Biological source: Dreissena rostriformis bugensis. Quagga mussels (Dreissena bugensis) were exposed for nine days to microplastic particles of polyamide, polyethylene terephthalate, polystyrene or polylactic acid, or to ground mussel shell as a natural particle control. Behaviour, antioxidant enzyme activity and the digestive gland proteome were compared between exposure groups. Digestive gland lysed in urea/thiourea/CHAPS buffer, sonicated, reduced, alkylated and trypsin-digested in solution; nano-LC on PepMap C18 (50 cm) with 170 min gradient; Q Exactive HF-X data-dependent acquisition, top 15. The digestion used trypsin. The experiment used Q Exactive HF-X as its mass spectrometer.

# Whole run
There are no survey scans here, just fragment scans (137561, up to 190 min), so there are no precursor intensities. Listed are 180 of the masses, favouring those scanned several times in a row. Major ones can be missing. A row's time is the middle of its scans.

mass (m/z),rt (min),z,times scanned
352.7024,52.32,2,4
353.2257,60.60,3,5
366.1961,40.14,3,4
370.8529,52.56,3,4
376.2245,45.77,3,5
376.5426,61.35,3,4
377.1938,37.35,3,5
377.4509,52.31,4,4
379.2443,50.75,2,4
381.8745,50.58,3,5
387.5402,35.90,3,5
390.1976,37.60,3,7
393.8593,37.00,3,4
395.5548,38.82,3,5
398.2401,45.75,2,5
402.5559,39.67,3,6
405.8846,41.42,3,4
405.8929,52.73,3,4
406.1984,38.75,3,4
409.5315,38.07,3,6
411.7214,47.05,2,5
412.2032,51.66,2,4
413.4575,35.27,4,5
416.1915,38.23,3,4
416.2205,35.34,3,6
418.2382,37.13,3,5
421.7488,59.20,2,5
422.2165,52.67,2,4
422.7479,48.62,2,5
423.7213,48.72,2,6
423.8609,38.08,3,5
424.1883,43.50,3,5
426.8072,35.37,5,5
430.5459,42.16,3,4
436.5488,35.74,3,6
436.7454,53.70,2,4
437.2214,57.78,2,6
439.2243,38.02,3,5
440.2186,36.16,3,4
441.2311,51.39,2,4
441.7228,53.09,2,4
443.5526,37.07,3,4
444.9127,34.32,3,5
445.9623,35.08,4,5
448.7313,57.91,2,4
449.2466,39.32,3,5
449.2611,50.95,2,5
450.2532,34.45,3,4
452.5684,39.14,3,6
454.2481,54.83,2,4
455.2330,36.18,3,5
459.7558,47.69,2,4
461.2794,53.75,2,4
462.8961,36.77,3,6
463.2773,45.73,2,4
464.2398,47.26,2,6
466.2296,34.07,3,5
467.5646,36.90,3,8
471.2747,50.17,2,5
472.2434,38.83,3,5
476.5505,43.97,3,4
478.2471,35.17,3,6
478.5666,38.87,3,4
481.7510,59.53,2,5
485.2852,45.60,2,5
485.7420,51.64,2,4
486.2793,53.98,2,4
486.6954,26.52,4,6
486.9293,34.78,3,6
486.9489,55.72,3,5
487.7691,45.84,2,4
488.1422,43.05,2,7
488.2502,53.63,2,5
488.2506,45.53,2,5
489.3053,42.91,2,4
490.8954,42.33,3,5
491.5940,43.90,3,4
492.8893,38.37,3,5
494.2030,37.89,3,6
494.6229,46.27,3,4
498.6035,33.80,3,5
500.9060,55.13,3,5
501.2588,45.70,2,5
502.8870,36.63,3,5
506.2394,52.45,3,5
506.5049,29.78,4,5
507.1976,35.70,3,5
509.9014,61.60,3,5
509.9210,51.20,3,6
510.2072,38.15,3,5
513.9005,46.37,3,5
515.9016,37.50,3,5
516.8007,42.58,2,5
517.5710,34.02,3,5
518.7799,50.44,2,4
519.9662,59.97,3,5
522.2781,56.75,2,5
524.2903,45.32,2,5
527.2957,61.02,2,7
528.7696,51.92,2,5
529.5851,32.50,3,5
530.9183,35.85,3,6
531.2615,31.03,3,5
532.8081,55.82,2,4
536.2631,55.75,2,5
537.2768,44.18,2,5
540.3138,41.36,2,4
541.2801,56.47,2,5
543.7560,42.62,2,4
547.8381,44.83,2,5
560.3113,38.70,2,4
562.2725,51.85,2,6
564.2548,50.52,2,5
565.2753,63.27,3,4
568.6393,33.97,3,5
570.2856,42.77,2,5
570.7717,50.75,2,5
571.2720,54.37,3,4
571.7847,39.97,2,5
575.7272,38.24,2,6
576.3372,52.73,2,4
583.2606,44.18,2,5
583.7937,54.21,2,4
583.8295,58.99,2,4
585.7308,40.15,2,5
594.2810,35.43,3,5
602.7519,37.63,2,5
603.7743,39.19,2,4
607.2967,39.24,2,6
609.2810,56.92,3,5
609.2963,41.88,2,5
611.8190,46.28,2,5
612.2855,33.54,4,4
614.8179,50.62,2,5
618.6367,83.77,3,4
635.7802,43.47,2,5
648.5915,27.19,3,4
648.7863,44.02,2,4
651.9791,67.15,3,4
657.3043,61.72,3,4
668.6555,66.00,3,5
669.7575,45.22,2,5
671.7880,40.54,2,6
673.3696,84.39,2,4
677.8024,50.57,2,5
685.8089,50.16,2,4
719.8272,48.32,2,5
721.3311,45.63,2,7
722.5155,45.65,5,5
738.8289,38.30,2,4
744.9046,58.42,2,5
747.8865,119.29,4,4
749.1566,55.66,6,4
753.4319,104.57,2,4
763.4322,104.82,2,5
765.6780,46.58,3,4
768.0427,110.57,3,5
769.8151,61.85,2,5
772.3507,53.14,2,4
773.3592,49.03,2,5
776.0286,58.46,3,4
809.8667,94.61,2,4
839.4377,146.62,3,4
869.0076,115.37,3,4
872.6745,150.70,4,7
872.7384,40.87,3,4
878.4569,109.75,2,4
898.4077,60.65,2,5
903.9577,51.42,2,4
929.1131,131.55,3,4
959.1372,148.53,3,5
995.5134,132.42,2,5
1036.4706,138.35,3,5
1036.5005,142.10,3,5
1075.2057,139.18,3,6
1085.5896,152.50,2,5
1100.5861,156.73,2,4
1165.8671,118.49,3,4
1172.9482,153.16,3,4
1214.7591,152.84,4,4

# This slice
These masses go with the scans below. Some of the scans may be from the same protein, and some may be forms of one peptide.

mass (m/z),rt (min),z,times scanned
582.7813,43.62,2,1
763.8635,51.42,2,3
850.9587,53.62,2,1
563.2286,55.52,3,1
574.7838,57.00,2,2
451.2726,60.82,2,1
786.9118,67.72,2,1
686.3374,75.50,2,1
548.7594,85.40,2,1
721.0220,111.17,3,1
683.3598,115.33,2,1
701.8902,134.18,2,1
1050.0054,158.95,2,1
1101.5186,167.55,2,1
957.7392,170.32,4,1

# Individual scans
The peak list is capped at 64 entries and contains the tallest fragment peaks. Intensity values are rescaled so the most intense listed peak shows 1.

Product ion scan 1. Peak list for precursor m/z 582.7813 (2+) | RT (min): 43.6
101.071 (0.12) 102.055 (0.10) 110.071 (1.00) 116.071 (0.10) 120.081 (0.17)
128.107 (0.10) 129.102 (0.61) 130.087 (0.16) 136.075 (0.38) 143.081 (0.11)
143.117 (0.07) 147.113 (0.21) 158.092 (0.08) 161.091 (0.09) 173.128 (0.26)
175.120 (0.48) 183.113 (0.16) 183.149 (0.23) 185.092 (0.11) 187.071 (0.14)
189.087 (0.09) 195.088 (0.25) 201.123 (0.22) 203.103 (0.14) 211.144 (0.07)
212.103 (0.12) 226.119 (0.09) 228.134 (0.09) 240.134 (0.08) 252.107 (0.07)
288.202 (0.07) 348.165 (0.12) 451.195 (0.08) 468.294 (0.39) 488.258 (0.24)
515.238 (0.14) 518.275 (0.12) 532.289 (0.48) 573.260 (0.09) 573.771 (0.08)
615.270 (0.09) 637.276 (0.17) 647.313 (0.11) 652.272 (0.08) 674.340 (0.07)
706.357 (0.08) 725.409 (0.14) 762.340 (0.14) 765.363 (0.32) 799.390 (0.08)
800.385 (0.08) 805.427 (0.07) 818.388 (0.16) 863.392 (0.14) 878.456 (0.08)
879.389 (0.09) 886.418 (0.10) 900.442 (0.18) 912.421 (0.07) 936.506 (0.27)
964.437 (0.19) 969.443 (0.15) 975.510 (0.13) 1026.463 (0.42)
Interpreted peaks: y1 +R at 175.120, y2 +I at 288.202, y4 +PM(ox) at 532.289, y5 +D at 647.313, y6 +D at 762.340, y7 +T at 863.392, y8 +T at 964.437, b2 +VT at 201.123, y1-NH3 at 158.092, y4-CH4SO at 468.294, y7-CH4SO at 799.390, y8-CH4SO at 900.442, b2-H2O at 183.113, a2 at 173.128, precursor-H2O++ at 573.771
Best hit: VTTTDDPM(ox)IR, confident
Source protein: Eukaryotic translation initiation factor 3 subunit D (DPMN_041389, A0A9D4CZB3, Dreissena polymorpha)

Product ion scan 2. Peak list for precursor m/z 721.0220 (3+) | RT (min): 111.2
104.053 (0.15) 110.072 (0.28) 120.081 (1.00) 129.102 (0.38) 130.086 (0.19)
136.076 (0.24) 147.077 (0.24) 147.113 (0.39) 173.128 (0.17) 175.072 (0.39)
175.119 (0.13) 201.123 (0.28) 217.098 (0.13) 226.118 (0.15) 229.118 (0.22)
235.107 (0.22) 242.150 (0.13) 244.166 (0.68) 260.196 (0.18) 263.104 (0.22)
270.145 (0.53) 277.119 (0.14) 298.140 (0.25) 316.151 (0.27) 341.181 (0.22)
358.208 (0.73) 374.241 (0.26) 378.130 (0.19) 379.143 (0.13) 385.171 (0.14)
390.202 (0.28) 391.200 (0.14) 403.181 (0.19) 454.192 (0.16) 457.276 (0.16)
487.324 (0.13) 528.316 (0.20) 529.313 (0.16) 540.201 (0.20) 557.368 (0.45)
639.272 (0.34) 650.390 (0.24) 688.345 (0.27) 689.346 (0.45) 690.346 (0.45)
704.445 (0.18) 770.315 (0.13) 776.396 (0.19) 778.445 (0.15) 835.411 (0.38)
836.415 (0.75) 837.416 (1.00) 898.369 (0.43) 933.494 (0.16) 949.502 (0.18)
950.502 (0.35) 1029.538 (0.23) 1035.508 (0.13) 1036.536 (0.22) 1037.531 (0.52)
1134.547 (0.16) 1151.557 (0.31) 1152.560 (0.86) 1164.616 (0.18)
Interpreted peaks: y1 +K at 147.113, y2 +I at 260.196, y3 +N at 374.241, y4 +I at 487.324, y4++ at 244.166, y5 +Y at 650.390, y6 +Q at 778.445, y10 at 1164.616, y19++ at 1037.531, b5 at 540.201, b6 +V at 639.272, b7 +M at 770.315, b9 +AG at 898.369, y1-H2O at 129.102, y1-NH3 at 130.086, int(YIN) at 391.200, M immonium at 104.053, H immonium at 110.072, Y immonium at 136.076
Best hit: SEHDAVMAGVSGELQYINIK, confident
Source protein: Eukaryotic translation initiation factor 3 subunit D (DPMN_041389, A0A9D4CZB3, Dreissena polymorpha)

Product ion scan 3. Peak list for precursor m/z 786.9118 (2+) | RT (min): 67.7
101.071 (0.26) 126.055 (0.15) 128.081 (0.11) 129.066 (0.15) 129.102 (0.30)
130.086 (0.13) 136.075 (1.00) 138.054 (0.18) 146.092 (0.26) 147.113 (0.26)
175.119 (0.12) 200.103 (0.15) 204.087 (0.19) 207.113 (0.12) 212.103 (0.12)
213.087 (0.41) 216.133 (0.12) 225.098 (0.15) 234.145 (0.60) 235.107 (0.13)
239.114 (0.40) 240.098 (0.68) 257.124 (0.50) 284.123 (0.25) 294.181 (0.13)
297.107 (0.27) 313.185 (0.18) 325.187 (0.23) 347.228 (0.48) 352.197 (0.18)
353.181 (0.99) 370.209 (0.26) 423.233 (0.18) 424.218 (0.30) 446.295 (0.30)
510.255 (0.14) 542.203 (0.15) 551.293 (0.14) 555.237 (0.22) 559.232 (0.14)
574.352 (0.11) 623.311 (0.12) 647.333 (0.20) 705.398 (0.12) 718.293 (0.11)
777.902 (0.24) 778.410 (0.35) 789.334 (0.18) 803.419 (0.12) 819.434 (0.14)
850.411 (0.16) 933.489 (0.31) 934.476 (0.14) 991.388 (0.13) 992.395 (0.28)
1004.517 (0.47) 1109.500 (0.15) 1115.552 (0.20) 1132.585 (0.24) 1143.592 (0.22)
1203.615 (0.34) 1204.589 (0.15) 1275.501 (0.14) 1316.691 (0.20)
Interpreted peaks: y1 +K at 147.113, y2 +S at 234.145, y3 +L at 347.228, y4 +V at 446.295, y5 +Q at 574.352, y6 +M at 705.398, y7 +N at 819.434, y8 +N at 933.489, y9 +A at 1004.517, y10 +Q at 1132.585, y11 +A at 1203.615, y12 +L at 1316.691, b2 +QQ at 257.124, b3 +L at 370.209, y1-H2O at 129.102, y1-NH3 at 130.086, y2-H2O at 216.133, y10-NH3 at 1115.552, b2-H2O at 239.114, b2-NH3 at 240.098, b3-H2O at 352.197, b3-NH3 at 353.181, b4-H2O at 423.233, b4-NH3 at 424.218, b5-H2O at 551.293, b6-NH3 at 623.311, b8-H2O at 850.411, b10-H2O at 1109.500, a1 at 101.071, precursor-H2O++ at 777.902, precursor-NH3++ at 778.410, int(AQ) at 200.103, int(QLA) at 313.185
Best hit: QQLAQANNMQVLSK, confident
Source protein: Eukaryotic translation initiation factor 3 subunit D (DPMN_041389, A0A9D4CZB3, Dreissena polymorpha)

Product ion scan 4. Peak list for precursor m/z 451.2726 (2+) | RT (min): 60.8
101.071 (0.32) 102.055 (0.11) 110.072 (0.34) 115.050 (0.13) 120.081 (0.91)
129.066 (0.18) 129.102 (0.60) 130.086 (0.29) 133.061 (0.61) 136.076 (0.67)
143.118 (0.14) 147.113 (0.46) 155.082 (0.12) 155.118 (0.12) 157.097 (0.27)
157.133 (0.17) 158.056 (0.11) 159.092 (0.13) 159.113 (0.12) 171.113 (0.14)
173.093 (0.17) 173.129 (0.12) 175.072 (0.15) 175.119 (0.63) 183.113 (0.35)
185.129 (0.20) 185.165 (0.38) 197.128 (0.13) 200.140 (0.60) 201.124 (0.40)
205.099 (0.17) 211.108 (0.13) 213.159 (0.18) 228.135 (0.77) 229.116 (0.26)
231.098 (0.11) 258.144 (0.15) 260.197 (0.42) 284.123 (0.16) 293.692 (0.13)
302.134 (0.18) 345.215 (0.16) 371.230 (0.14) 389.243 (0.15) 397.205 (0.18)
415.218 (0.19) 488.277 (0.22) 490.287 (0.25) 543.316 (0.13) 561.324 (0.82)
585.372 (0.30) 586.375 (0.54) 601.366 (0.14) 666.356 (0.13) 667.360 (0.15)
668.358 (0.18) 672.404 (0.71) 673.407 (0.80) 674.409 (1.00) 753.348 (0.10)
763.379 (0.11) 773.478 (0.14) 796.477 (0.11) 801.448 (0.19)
Interpreted peaks: y1 +K at 147.113, y2 +L at 260.197, y3 +E at 389.243, y4 +T at 490.287, y5 +A at 561.324, y6 +L at 674.409, y7 +V at 773.478, b2 +GA at 129.066, b3 +V at 228.135, y1-H2O at 129.102, y1-NH3 at 130.086, y3-H2O at 371.230, y5-H2O at 543.316, a2 at 101.071, a3 at 200.140, int(ATE-H2O) at 284.123, int(ATE) at 302.134, int(LATE) at 415.218, E immonium at 102.055
Best hit: GAVLATELK, confident
Source protein: Eukaryotic translation initiation factor 3 subunit D (DPMN_041389, A0A9D4CZB3, Dreissena polymorpha)

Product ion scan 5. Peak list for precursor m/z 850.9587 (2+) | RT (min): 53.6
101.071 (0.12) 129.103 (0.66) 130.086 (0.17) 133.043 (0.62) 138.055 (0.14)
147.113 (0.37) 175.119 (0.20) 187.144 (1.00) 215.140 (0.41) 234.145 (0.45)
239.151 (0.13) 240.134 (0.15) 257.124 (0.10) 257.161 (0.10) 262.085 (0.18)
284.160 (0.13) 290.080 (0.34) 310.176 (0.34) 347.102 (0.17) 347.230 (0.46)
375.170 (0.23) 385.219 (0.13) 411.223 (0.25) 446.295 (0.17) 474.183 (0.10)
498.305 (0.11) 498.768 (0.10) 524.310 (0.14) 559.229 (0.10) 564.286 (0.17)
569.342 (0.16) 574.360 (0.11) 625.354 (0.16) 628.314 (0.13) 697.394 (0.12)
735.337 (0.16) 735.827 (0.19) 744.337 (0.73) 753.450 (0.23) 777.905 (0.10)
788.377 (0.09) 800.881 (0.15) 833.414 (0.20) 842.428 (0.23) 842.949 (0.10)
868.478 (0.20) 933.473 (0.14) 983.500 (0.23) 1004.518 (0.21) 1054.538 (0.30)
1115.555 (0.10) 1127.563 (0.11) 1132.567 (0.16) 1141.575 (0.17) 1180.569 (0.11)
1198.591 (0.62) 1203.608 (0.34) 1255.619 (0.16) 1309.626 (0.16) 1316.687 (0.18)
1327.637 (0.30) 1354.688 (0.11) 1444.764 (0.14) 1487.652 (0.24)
Relative to scan 3, the neutral mass is about 128.09 Da heavier. Shared peaks include scan 3's y3, y4, y5, y8, y9, y10, y11 and y12. Shifted by that mass: that scan's b2 to 385.219 (b3 here), b3 to 498.305 (b4 here).
Interpreted peaks: y1 +K at 147.113, y2 +S at 234.145, y3 +L at 347.230, y4 +V at 446.295, y5 +Q at 574.360, y8 +NNM at 933.473, y9 +A at 1004.518, y10 +Q at 1132.567, y11 +A at 1203.608, y12 +L at 1316.687, y13 +Q at 1444.764, b2 +KQ at 257.161, b3 +Q at 385.219, b4 +L at 498.305, b5 +A at 569.342, b6 +Q at 697.394, b9++ +ANN at 498.768, b10 +M at 1127.563, b10++ at 564.286, b11 +Q at 1255.619, b11++ at 628.314, b12 +V at 1354.688, b14++ +LS at 777.905, y1-H2O at 129.103, y1-NH3 at 130.086, y10-NH3 at 1115.555, b2-H2O at 239.151, b2-NH3 at 240.134, Q immonium at 101.071
Best hit: KQQLAQANNMQVLSK, confident
Source protein: Eukaryotic translation initiation factor 3 subunit D (DPMN_041389, A0A9D4CZB3, Dreissena polymorpha)

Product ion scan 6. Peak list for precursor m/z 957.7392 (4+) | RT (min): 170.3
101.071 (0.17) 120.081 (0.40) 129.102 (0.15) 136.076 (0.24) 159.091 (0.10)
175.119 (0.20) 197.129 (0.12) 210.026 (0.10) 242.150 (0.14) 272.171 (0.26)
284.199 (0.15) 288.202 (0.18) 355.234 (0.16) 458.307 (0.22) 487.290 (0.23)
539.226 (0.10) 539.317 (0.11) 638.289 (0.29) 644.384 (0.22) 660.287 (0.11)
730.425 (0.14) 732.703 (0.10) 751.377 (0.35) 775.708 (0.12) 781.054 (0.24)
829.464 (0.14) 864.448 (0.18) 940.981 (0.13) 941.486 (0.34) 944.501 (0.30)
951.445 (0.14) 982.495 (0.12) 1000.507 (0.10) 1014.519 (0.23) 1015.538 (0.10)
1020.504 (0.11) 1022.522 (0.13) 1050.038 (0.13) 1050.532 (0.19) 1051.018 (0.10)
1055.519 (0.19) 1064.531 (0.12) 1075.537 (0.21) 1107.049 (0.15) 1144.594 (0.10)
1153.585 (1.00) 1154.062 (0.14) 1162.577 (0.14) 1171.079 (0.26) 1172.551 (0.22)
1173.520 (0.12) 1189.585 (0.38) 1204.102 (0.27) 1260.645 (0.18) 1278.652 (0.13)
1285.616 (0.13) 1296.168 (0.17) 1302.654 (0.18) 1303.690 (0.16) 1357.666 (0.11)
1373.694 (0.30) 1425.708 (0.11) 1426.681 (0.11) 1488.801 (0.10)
Interpreted peaks: y1 +R at 175.119, y2 +L at 288.202, y4 +GI at 458.307, y5 +W at 644.384, y7 +NA at 829.464, y8 +D at 944.501, y9 +M at 1075.537, y10 +N at 1189.585, y11 +L at 1302.654, y12 +A at 1373.694, b5 at 539.226, b6 +V at 638.289, b7 +I at 751.377, b8 +L at 864.448, b10 +GT at 1022.522, b12 +QQ at 1278.652, b13 +F at 1425.708, b17++ at 940.981, b18++ +F at 1014.519, b19++ +A at 1050.038, b20++ +N at 1107.049, b21++ +Q at 1171.079, b21+++ at 781.054, y10-NH3 at 1172.551, y11-NH3 at 1285.616, b12-H2O at 1260.645, b21-NH3++ at 1162.577, int(QI) at 242.150, Q immonium at 101.071, F immonium at 120.081, W immonium at 159.091, b17++ isotope at 941.486, b19++ isotope at 1050.532
Best hit: DTANHVILGTQQFKPTEFANQIALNMDNAWGILR via the M+1 peak, confident
Source protein: Eukaryotic translation initiation factor 3 subunit D (DPMN_041389, A0A9D4CZB3, Dreissena polymorpha)

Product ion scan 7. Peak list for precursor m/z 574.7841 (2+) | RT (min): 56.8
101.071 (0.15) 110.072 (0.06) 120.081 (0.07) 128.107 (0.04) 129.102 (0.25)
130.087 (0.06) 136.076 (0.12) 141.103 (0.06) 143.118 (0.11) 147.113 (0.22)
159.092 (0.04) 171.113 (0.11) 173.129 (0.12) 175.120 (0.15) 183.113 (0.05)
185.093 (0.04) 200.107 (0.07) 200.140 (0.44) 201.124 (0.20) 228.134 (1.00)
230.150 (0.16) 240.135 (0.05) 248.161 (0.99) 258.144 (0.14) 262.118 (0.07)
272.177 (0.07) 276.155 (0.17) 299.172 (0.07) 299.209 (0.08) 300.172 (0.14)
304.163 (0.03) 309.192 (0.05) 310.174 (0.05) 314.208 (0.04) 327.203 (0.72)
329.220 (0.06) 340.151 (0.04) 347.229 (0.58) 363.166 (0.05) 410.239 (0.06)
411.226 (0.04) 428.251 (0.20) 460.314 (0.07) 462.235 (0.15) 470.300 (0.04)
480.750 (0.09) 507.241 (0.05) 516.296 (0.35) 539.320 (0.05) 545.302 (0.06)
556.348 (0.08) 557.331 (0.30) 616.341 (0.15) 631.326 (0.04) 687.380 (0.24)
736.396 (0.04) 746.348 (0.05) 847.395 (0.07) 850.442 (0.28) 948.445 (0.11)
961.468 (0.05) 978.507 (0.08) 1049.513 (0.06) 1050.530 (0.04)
Compared with scan 1, this peptide measures about 15.99 Da lighter. The peaks in common include scan 1's b2 and y1. Shifted by that mass: that scan's y4 to 516.296, y5 to 631.326, y6 to 746.348, y7 to 847.395, y8 to 948.445.
Interpreted peaks: y1 +R at 175.120, y4 +PMI at 516.296, y5 +D at 631.326, y6 +D at 746.348, y7 +T at 847.395, y8 +T at 948.445, y9 +T at 1049.513, b2 +VT at 201.124, b2-H2O at 183.113, a2 at 173.129
Best hit: VTTTDDPMIR, probable
Source protein: Eukaryotic translation initiation factor 3 subunit D (DPMN_041389, A0A9D4CZB3, Dreissena polymorpha)
Likely interfering peptide: VAQYAAQLER (2+), giving b2 at 171.113, b3 at 299.172, y2 at 304.163, b4 at 462.235, y4 at 545.302, y5 at 616.341, y6 at 687.380, y7 at 850.442, y8 at 978.507

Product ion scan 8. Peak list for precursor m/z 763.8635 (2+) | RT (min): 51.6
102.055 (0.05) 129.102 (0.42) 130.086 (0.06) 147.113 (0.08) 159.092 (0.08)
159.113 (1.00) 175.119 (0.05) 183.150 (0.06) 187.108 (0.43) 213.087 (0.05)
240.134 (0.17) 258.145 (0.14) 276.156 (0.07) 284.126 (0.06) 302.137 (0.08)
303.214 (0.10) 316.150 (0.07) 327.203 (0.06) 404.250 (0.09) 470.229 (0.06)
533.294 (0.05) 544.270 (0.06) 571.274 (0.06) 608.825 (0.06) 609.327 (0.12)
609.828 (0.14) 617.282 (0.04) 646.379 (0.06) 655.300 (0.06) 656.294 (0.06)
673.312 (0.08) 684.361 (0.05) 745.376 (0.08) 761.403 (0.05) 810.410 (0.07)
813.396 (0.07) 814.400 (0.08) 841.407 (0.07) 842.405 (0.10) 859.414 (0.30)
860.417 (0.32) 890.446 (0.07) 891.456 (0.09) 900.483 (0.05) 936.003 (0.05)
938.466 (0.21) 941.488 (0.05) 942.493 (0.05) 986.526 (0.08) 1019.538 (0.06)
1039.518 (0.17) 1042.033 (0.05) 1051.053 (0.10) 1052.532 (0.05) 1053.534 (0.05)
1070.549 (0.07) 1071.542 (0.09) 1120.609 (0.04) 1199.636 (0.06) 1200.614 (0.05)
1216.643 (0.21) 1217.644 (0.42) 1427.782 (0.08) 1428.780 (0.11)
Interpreted peaks: y1 +R at 175.119, y2 +K at 303.214, y6 at 810.410, y8 +GA at 938.466, y9 +T at 1039.518, b2 +VS at 187.108, b3 +D at 302.137, b3-H2O at 284.126, a2 at 159.113, W immonium at 159.092
Best hit: VSDWTGATYQDKR, confident
Source protein: Eukaryotic translation initiation factor 3 subunit D (DPMN_041389, A0A9D4CZB3, Dreissena polymorpha)

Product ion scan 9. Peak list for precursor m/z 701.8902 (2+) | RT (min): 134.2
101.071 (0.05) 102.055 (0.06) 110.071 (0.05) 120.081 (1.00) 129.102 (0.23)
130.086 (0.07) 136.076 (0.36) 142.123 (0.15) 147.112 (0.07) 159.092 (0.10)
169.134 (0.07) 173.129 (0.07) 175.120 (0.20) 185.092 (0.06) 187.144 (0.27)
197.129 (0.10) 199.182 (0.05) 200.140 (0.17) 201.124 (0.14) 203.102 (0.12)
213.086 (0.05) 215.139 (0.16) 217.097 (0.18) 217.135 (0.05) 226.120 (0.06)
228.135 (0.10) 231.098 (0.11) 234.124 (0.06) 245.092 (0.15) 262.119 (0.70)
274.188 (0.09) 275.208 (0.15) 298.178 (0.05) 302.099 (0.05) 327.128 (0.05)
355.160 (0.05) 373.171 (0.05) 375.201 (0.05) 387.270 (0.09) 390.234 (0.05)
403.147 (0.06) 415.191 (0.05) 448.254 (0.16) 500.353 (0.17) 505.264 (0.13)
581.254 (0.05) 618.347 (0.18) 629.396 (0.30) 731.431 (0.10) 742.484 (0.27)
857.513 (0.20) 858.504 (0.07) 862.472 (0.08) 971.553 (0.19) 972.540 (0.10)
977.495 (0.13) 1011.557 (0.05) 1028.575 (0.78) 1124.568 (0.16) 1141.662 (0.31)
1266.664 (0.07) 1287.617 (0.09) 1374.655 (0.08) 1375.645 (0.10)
Interpreted peaks: y1 +R at 175.120, y2 +V at 274.188, y3 +I at 387.270, y4 +L at 500.353, y5 +E at 629.396, y6 +I at 742.484, y7 +D at 857.513, y8 +N at 971.553, y9 +G at 1028.575, y10 +L at 1141.662, b2 +FN at 262.119, b3 +L at 375.201, y9-NH3 at 1011.557, b2-NH3 at 245.092, b4-NH3 at 415.191, a2 at 234.124, int(NL-CO) at 200.140, int(NL) at 228.135, E immonium at 102.055, F immonium at 120.081
Best hit: FNLGNDIELIVR, confident
Source protein: Eukaryotic translation initiation factor 3 subunit D (DPMN_041389, A0A9D4CZB3, Dreissena polymorpha)
Likely interfering peptide: LTTEGDLSYFDMLLDDKK (3+), giving y1 at 147.112, b2 at 215.139, y2 at 275.208, y3 at 390.234, y4 at 505.264, y5 at 618.347, y6 at 731.431, y7 at 862.472, y8 at 977.495, y9 at 1124.568, y11 at 1374.655

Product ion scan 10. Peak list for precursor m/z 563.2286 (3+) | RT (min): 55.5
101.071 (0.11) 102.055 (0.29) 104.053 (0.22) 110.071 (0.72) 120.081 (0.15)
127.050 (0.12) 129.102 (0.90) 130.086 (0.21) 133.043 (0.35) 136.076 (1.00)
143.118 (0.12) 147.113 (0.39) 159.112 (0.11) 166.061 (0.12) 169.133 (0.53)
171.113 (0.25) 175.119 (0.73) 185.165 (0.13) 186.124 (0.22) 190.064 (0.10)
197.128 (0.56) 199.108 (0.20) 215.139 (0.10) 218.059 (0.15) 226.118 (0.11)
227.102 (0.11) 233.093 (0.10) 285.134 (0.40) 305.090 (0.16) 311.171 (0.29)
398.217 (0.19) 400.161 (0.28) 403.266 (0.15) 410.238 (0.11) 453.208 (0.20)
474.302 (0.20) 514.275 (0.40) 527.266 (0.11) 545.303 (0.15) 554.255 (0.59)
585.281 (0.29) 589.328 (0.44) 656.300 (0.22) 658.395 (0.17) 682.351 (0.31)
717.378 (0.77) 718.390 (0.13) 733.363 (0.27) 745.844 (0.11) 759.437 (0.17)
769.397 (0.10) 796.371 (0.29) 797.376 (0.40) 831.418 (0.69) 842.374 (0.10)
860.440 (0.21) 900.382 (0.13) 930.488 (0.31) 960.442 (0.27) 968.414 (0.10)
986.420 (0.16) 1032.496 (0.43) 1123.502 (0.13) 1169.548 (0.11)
Interpreted peaks: y1 +R at 175.119, y3 +YD at 453.208, y4 +T at 554.255, y5 +K at 682.351, y6 +D at 797.376, y7 +Y at 960.442, y8 +Y at 1123.502, b2 +C(cam)G at 218.059, b3 +S at 305.090, a1 at 133.043, a2 at 190.064, E immonium at 102.055, M immonium at 104.053, Y immonium at 136.076
Best hit: C(cam)GSMEYYDKTYDR, confident
Source protein: Eukaryotic translation initiation factor 3 subunit D (DPMN_041389, A0A9D4CZB3, Dreissena polymorpha)

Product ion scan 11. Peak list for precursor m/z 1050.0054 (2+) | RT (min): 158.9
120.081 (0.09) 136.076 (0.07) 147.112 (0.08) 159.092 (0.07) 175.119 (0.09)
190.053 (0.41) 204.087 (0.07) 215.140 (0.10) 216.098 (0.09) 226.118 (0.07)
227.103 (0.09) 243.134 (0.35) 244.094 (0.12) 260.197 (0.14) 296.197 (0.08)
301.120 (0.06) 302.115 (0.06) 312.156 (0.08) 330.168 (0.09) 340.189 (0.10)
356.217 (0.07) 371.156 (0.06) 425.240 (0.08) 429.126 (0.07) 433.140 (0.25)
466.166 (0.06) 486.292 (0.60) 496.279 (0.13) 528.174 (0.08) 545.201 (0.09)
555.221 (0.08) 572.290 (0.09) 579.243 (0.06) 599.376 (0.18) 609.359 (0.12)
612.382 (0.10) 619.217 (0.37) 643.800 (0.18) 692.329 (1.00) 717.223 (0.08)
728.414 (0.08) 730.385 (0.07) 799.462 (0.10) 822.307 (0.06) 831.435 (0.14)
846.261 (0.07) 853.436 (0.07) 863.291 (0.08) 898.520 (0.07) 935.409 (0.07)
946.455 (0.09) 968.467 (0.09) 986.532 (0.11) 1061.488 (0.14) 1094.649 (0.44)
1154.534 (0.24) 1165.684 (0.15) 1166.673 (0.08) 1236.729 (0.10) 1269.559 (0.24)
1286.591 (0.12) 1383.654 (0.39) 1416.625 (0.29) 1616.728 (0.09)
Interpreted peaks: y1 +R at 175.119, y7 at 730.385, y8 +T at 831.435, y9 +D at 946.455, y10 +D at 1061.488, y12 +PQ at 1286.591, y12++ at 643.800, y13 +P at 1383.654, y13++ at 692.329, y12-NH3 at 1269.559
Best hit: VSETAVEPPQDDTGSINSPR, probable
Source protein: Eukaryotic translation initiation factor 3 subunit D (DPMN_041389, A0A9D4CZB3, Dreissena polymorpha)

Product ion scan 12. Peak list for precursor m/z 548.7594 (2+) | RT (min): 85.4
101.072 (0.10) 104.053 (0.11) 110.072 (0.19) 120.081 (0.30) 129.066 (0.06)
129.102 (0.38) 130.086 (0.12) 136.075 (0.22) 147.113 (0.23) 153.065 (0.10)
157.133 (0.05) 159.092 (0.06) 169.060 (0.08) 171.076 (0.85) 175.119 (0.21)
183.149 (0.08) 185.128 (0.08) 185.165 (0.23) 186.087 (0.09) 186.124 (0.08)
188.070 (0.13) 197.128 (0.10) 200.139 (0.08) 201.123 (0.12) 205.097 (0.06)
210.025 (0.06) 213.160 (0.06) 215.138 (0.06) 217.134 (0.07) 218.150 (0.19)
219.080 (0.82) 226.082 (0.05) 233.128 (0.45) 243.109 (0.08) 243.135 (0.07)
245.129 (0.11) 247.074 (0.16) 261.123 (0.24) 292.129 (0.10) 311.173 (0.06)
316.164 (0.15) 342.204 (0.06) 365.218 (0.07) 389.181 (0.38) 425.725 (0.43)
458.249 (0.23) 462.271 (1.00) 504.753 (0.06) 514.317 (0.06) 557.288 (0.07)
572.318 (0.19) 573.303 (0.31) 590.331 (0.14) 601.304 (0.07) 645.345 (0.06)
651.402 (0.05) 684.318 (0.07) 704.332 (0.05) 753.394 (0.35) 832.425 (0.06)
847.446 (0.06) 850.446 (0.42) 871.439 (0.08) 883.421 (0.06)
Interpreted peaks: y1 +K at 147.113, y2 +A at 218.150, y3 +F at 365.218, y4 +P at 462.271, y5 +Q at 590.331, y6 +Y at 753.394, y7 +P at 850.446, y7++ at 425.725, b2 +DM at 247.074, y1-H2O at 129.102, y1-NH3 at 130.086, y2-H2O at 200.139, y2-NH3 at 201.123, y5-NH3 at 573.303, a2 at 219.080, int(PF-CO) at 217.134, int(PY-CO) at 233.128, int(PF) at 245.129, int(PY) at 261.123, int(YQ) at 292.129, int(PFA) at 316.164, int(PYQ) at 389.181, Q immonium at 101.072, M immonium at 104.053, F immonium at 120.081, Y immonium at 136.075
Best hit: DMPYQPFAK, confident
Source protein: Eukaryotic translation initiation factor 3 subunit D (DPMN_041389, A0A9D4CZB3, Dreissena polymorpha)

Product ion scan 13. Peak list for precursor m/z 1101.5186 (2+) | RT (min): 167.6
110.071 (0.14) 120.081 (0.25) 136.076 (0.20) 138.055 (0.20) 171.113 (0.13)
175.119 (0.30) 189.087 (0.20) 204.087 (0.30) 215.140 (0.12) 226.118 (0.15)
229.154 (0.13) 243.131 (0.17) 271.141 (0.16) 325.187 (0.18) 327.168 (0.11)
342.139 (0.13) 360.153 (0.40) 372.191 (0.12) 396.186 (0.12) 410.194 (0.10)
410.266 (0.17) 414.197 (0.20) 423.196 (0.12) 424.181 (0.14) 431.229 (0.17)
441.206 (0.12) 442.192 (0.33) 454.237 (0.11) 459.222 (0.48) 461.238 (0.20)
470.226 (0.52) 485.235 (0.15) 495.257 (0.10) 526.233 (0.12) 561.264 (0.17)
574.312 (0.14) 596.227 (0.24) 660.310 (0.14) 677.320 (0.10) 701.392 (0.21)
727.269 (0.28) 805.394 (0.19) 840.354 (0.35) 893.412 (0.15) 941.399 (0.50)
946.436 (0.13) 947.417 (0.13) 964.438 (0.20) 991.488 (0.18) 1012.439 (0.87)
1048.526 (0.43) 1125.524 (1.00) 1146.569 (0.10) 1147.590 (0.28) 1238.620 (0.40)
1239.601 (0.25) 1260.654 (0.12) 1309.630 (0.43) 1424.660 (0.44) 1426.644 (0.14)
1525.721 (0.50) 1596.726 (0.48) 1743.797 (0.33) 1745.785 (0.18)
Interpreted peaks: y1 +R at 175.119, y4 +C(cam)C(cam)T at 596.227, y5 +M at 727.269, y6 +L at 840.354, y7 +T at 941.399, y8 +A at 1012.439, y9 +L at 1125.524, y10 +I at 1238.620, y11 +A at 1309.630, y12 +D at 1424.660, y13 +T at 1525.721, b2 +ST at 189.087, b4 +GN at 360.153, b5 +V at 459.222, b7 +FA at 677.320, b9 +TD at 893.412, b10 +A at 964.438, b4-H2O at 342.139, b5-H2O at 441.206, b5-NH3 at 442.192, b10-H2O at 946.436, b10-NH3 at 947.417, int(TL) at 215.140, int(GNV) at 271.141, F immonium at 120.081
Best hit: STGNVFATDAILATLMC(cam)C(cam)TR, confident
Source protein: Eukaryotic translation initiation factor 3 subunit D (DPMN_041389, A0A9D4CZB3, Dreissena polymorpha)

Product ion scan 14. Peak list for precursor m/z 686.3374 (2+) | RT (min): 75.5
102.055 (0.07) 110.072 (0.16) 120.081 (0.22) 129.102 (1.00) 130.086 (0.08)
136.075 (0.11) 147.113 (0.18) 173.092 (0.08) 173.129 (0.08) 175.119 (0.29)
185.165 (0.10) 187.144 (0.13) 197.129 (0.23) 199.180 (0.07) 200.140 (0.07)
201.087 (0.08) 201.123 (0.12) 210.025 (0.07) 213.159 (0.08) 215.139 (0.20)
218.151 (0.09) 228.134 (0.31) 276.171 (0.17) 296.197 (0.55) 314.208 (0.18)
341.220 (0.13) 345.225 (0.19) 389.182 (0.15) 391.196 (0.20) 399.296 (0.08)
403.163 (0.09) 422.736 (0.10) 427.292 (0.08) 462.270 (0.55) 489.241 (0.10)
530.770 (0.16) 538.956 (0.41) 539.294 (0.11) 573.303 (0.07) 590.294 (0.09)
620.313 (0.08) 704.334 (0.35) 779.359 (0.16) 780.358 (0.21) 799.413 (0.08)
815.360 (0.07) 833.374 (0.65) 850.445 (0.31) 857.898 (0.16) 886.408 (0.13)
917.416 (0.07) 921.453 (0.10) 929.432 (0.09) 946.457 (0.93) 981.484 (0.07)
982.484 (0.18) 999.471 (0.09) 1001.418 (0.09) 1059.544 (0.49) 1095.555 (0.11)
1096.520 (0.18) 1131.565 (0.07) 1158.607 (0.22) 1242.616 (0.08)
Relative to scan 12, the neutral mass is about 275.16 Da heavier. Recurring here: that scan's y1, y2, y4 and y7.
Interpreted peaks: y1 +K at 147.113, y2 +A at 218.151, y4 +PF at 462.270, y7 +PYQ at 850.445, y8 +M at 981.484, y9 +D at 1096.520, b2 +FK at 276.171, b3 +D at 391.196, y1-H2O at 129.102, y1-NH3 at 130.086, y2-H2O at 200.140, y2-NH3 at 201.123, y5-NH3 at 573.303, F immonium at 120.081, Y immonium at 136.075
Best hit: FKDMPYQPFAK, probable
Source protein: Eukaryotic translation initiation factor 3 subunit D (DPMN_041389, A0A9D4CZB3, Dreissena polymorpha)

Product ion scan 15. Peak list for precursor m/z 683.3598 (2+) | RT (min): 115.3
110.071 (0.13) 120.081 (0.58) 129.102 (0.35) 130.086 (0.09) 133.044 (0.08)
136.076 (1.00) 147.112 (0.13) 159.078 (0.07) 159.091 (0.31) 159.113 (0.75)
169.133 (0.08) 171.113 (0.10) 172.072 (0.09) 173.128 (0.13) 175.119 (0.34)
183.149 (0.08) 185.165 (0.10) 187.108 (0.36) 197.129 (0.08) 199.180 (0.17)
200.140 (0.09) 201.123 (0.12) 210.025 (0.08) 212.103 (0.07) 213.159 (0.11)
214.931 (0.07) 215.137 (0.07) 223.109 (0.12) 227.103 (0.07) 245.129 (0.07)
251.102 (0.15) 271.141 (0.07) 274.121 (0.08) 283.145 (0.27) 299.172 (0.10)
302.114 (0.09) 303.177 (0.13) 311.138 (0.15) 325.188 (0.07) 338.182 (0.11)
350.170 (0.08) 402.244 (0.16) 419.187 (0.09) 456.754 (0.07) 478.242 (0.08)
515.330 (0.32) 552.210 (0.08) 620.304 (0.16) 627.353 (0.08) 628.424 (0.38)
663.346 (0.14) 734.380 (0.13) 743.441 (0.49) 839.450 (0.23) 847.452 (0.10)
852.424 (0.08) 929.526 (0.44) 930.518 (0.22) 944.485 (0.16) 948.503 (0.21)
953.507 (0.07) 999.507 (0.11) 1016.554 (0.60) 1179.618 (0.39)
Interpreted peaks: y1 +R at 175.119, y2 +Q at 303.177, y3 +V at 402.244, y4 +I at 515.330, y6 +DI at 743.441, y7 +W at 929.526, y8 +S at 1016.554, y9 +Y at 1179.618, b2 +SV at 187.108, b3 +Y at 350.170, y7-NH3++ at 456.754, a2 at 159.113, int(IV-CO) at 185.165, int(IV) at 213.159, int(YS-CO) at 223.109, int(YS) at 251.102, int(SW) at 274.121, int(WD) at 302.114, int(YSWD) at 552.210, Y immonium at 136.076, W immonium at 159.091
Best hit: SVYSWDIIVQR, confident
Source protein: Eukaryotic translation initiation factor 3 subunit D (DPMN_041389, A0A9D4CZB3, Dreissena polymorpha)

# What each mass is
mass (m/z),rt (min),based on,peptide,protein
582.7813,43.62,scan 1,VTTTDDPM(ox)IR,Eukaryotic translation initiation factor 3 subunit D (A0A9D4CZB3)
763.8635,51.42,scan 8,VSDWTGATYQDKR,Eukaryotic translation initiation factor 3 subunit D (A0A9D4CZB3)
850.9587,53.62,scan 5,KQQLAQANNMQVLSK,Eukaryotic translation initiation factor 3 subunit D (A0A9D4CZB3)
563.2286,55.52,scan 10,C(cam)GSMEYYDKTYDR,Eukaryotic translation initiation factor 3 subunit D (A0A9D4CZB3)
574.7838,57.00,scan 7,VTTTDDPMIR,Eukaryotic translation initiation factor 3 subunit D (A0A9D4CZB3)
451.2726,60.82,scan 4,GAVLATELK,Eukaryotic translation initiation factor 3 subunit D (A0A9D4CZB3)
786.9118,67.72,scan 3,QQLAQANNMQVLSK,Eukaryotic translation initiation factor 3 subunit D (A0A9D4CZB3)
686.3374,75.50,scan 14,FKDMPYQPFAK,Eukaryotic translation initiation factor 3 subunit D (A0A9D4CZB3)
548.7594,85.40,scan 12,DMPYQPFAK,Eukaryotic translation initiation factor 3 subunit D (A0A9D4CZB3)
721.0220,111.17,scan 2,SEHDAVMAGVSGELQYINIK,Eukaryotic translation initiation factor 3 subunit D (A0A9D4CZB3)
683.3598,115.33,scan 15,SVYSWDIIVQR,Eukaryotic translation initiation factor 3 subunit D (A0A9D4CZB3)
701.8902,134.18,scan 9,FNLGNDIELIVR,Eukaryotic translation initiation factor 3 subunit D (A0A9D4CZB3)
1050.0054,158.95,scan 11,VSETAVEPPQDDTGSINSPR,Eukaryotic translation initiation factor 3 subunit D (A0A9D4CZB3)
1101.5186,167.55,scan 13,STGNVFATDAILATLMC(cam)C(cam)TR,Eukaryotic translation initiation factor 3 subunit D (A0A9D4CZB3)
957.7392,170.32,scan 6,DTANHVILGTQQFKPTEFANQIALNMDNAWGILR via the M+1 peak,Eukaryotic translation initiation factor 3 subunit D (A0A9D4CZB3)

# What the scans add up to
- Scans 1, 2, 3, 4, 5, 6, 7, 8, 9, 10, 11, 12, 13, 14 and 15: 14 peptides of Eukaryotic translation initiation factor 3 subunit D (DPMN_041389, A0A9D4CZB3, Dreissena polymorpha). These scans cover residues 25-35, 42-54, 113-127, 201-213, 232-241, 246-276, 296-315, 367-398, 422-430 and 463-496 of its 554 residues.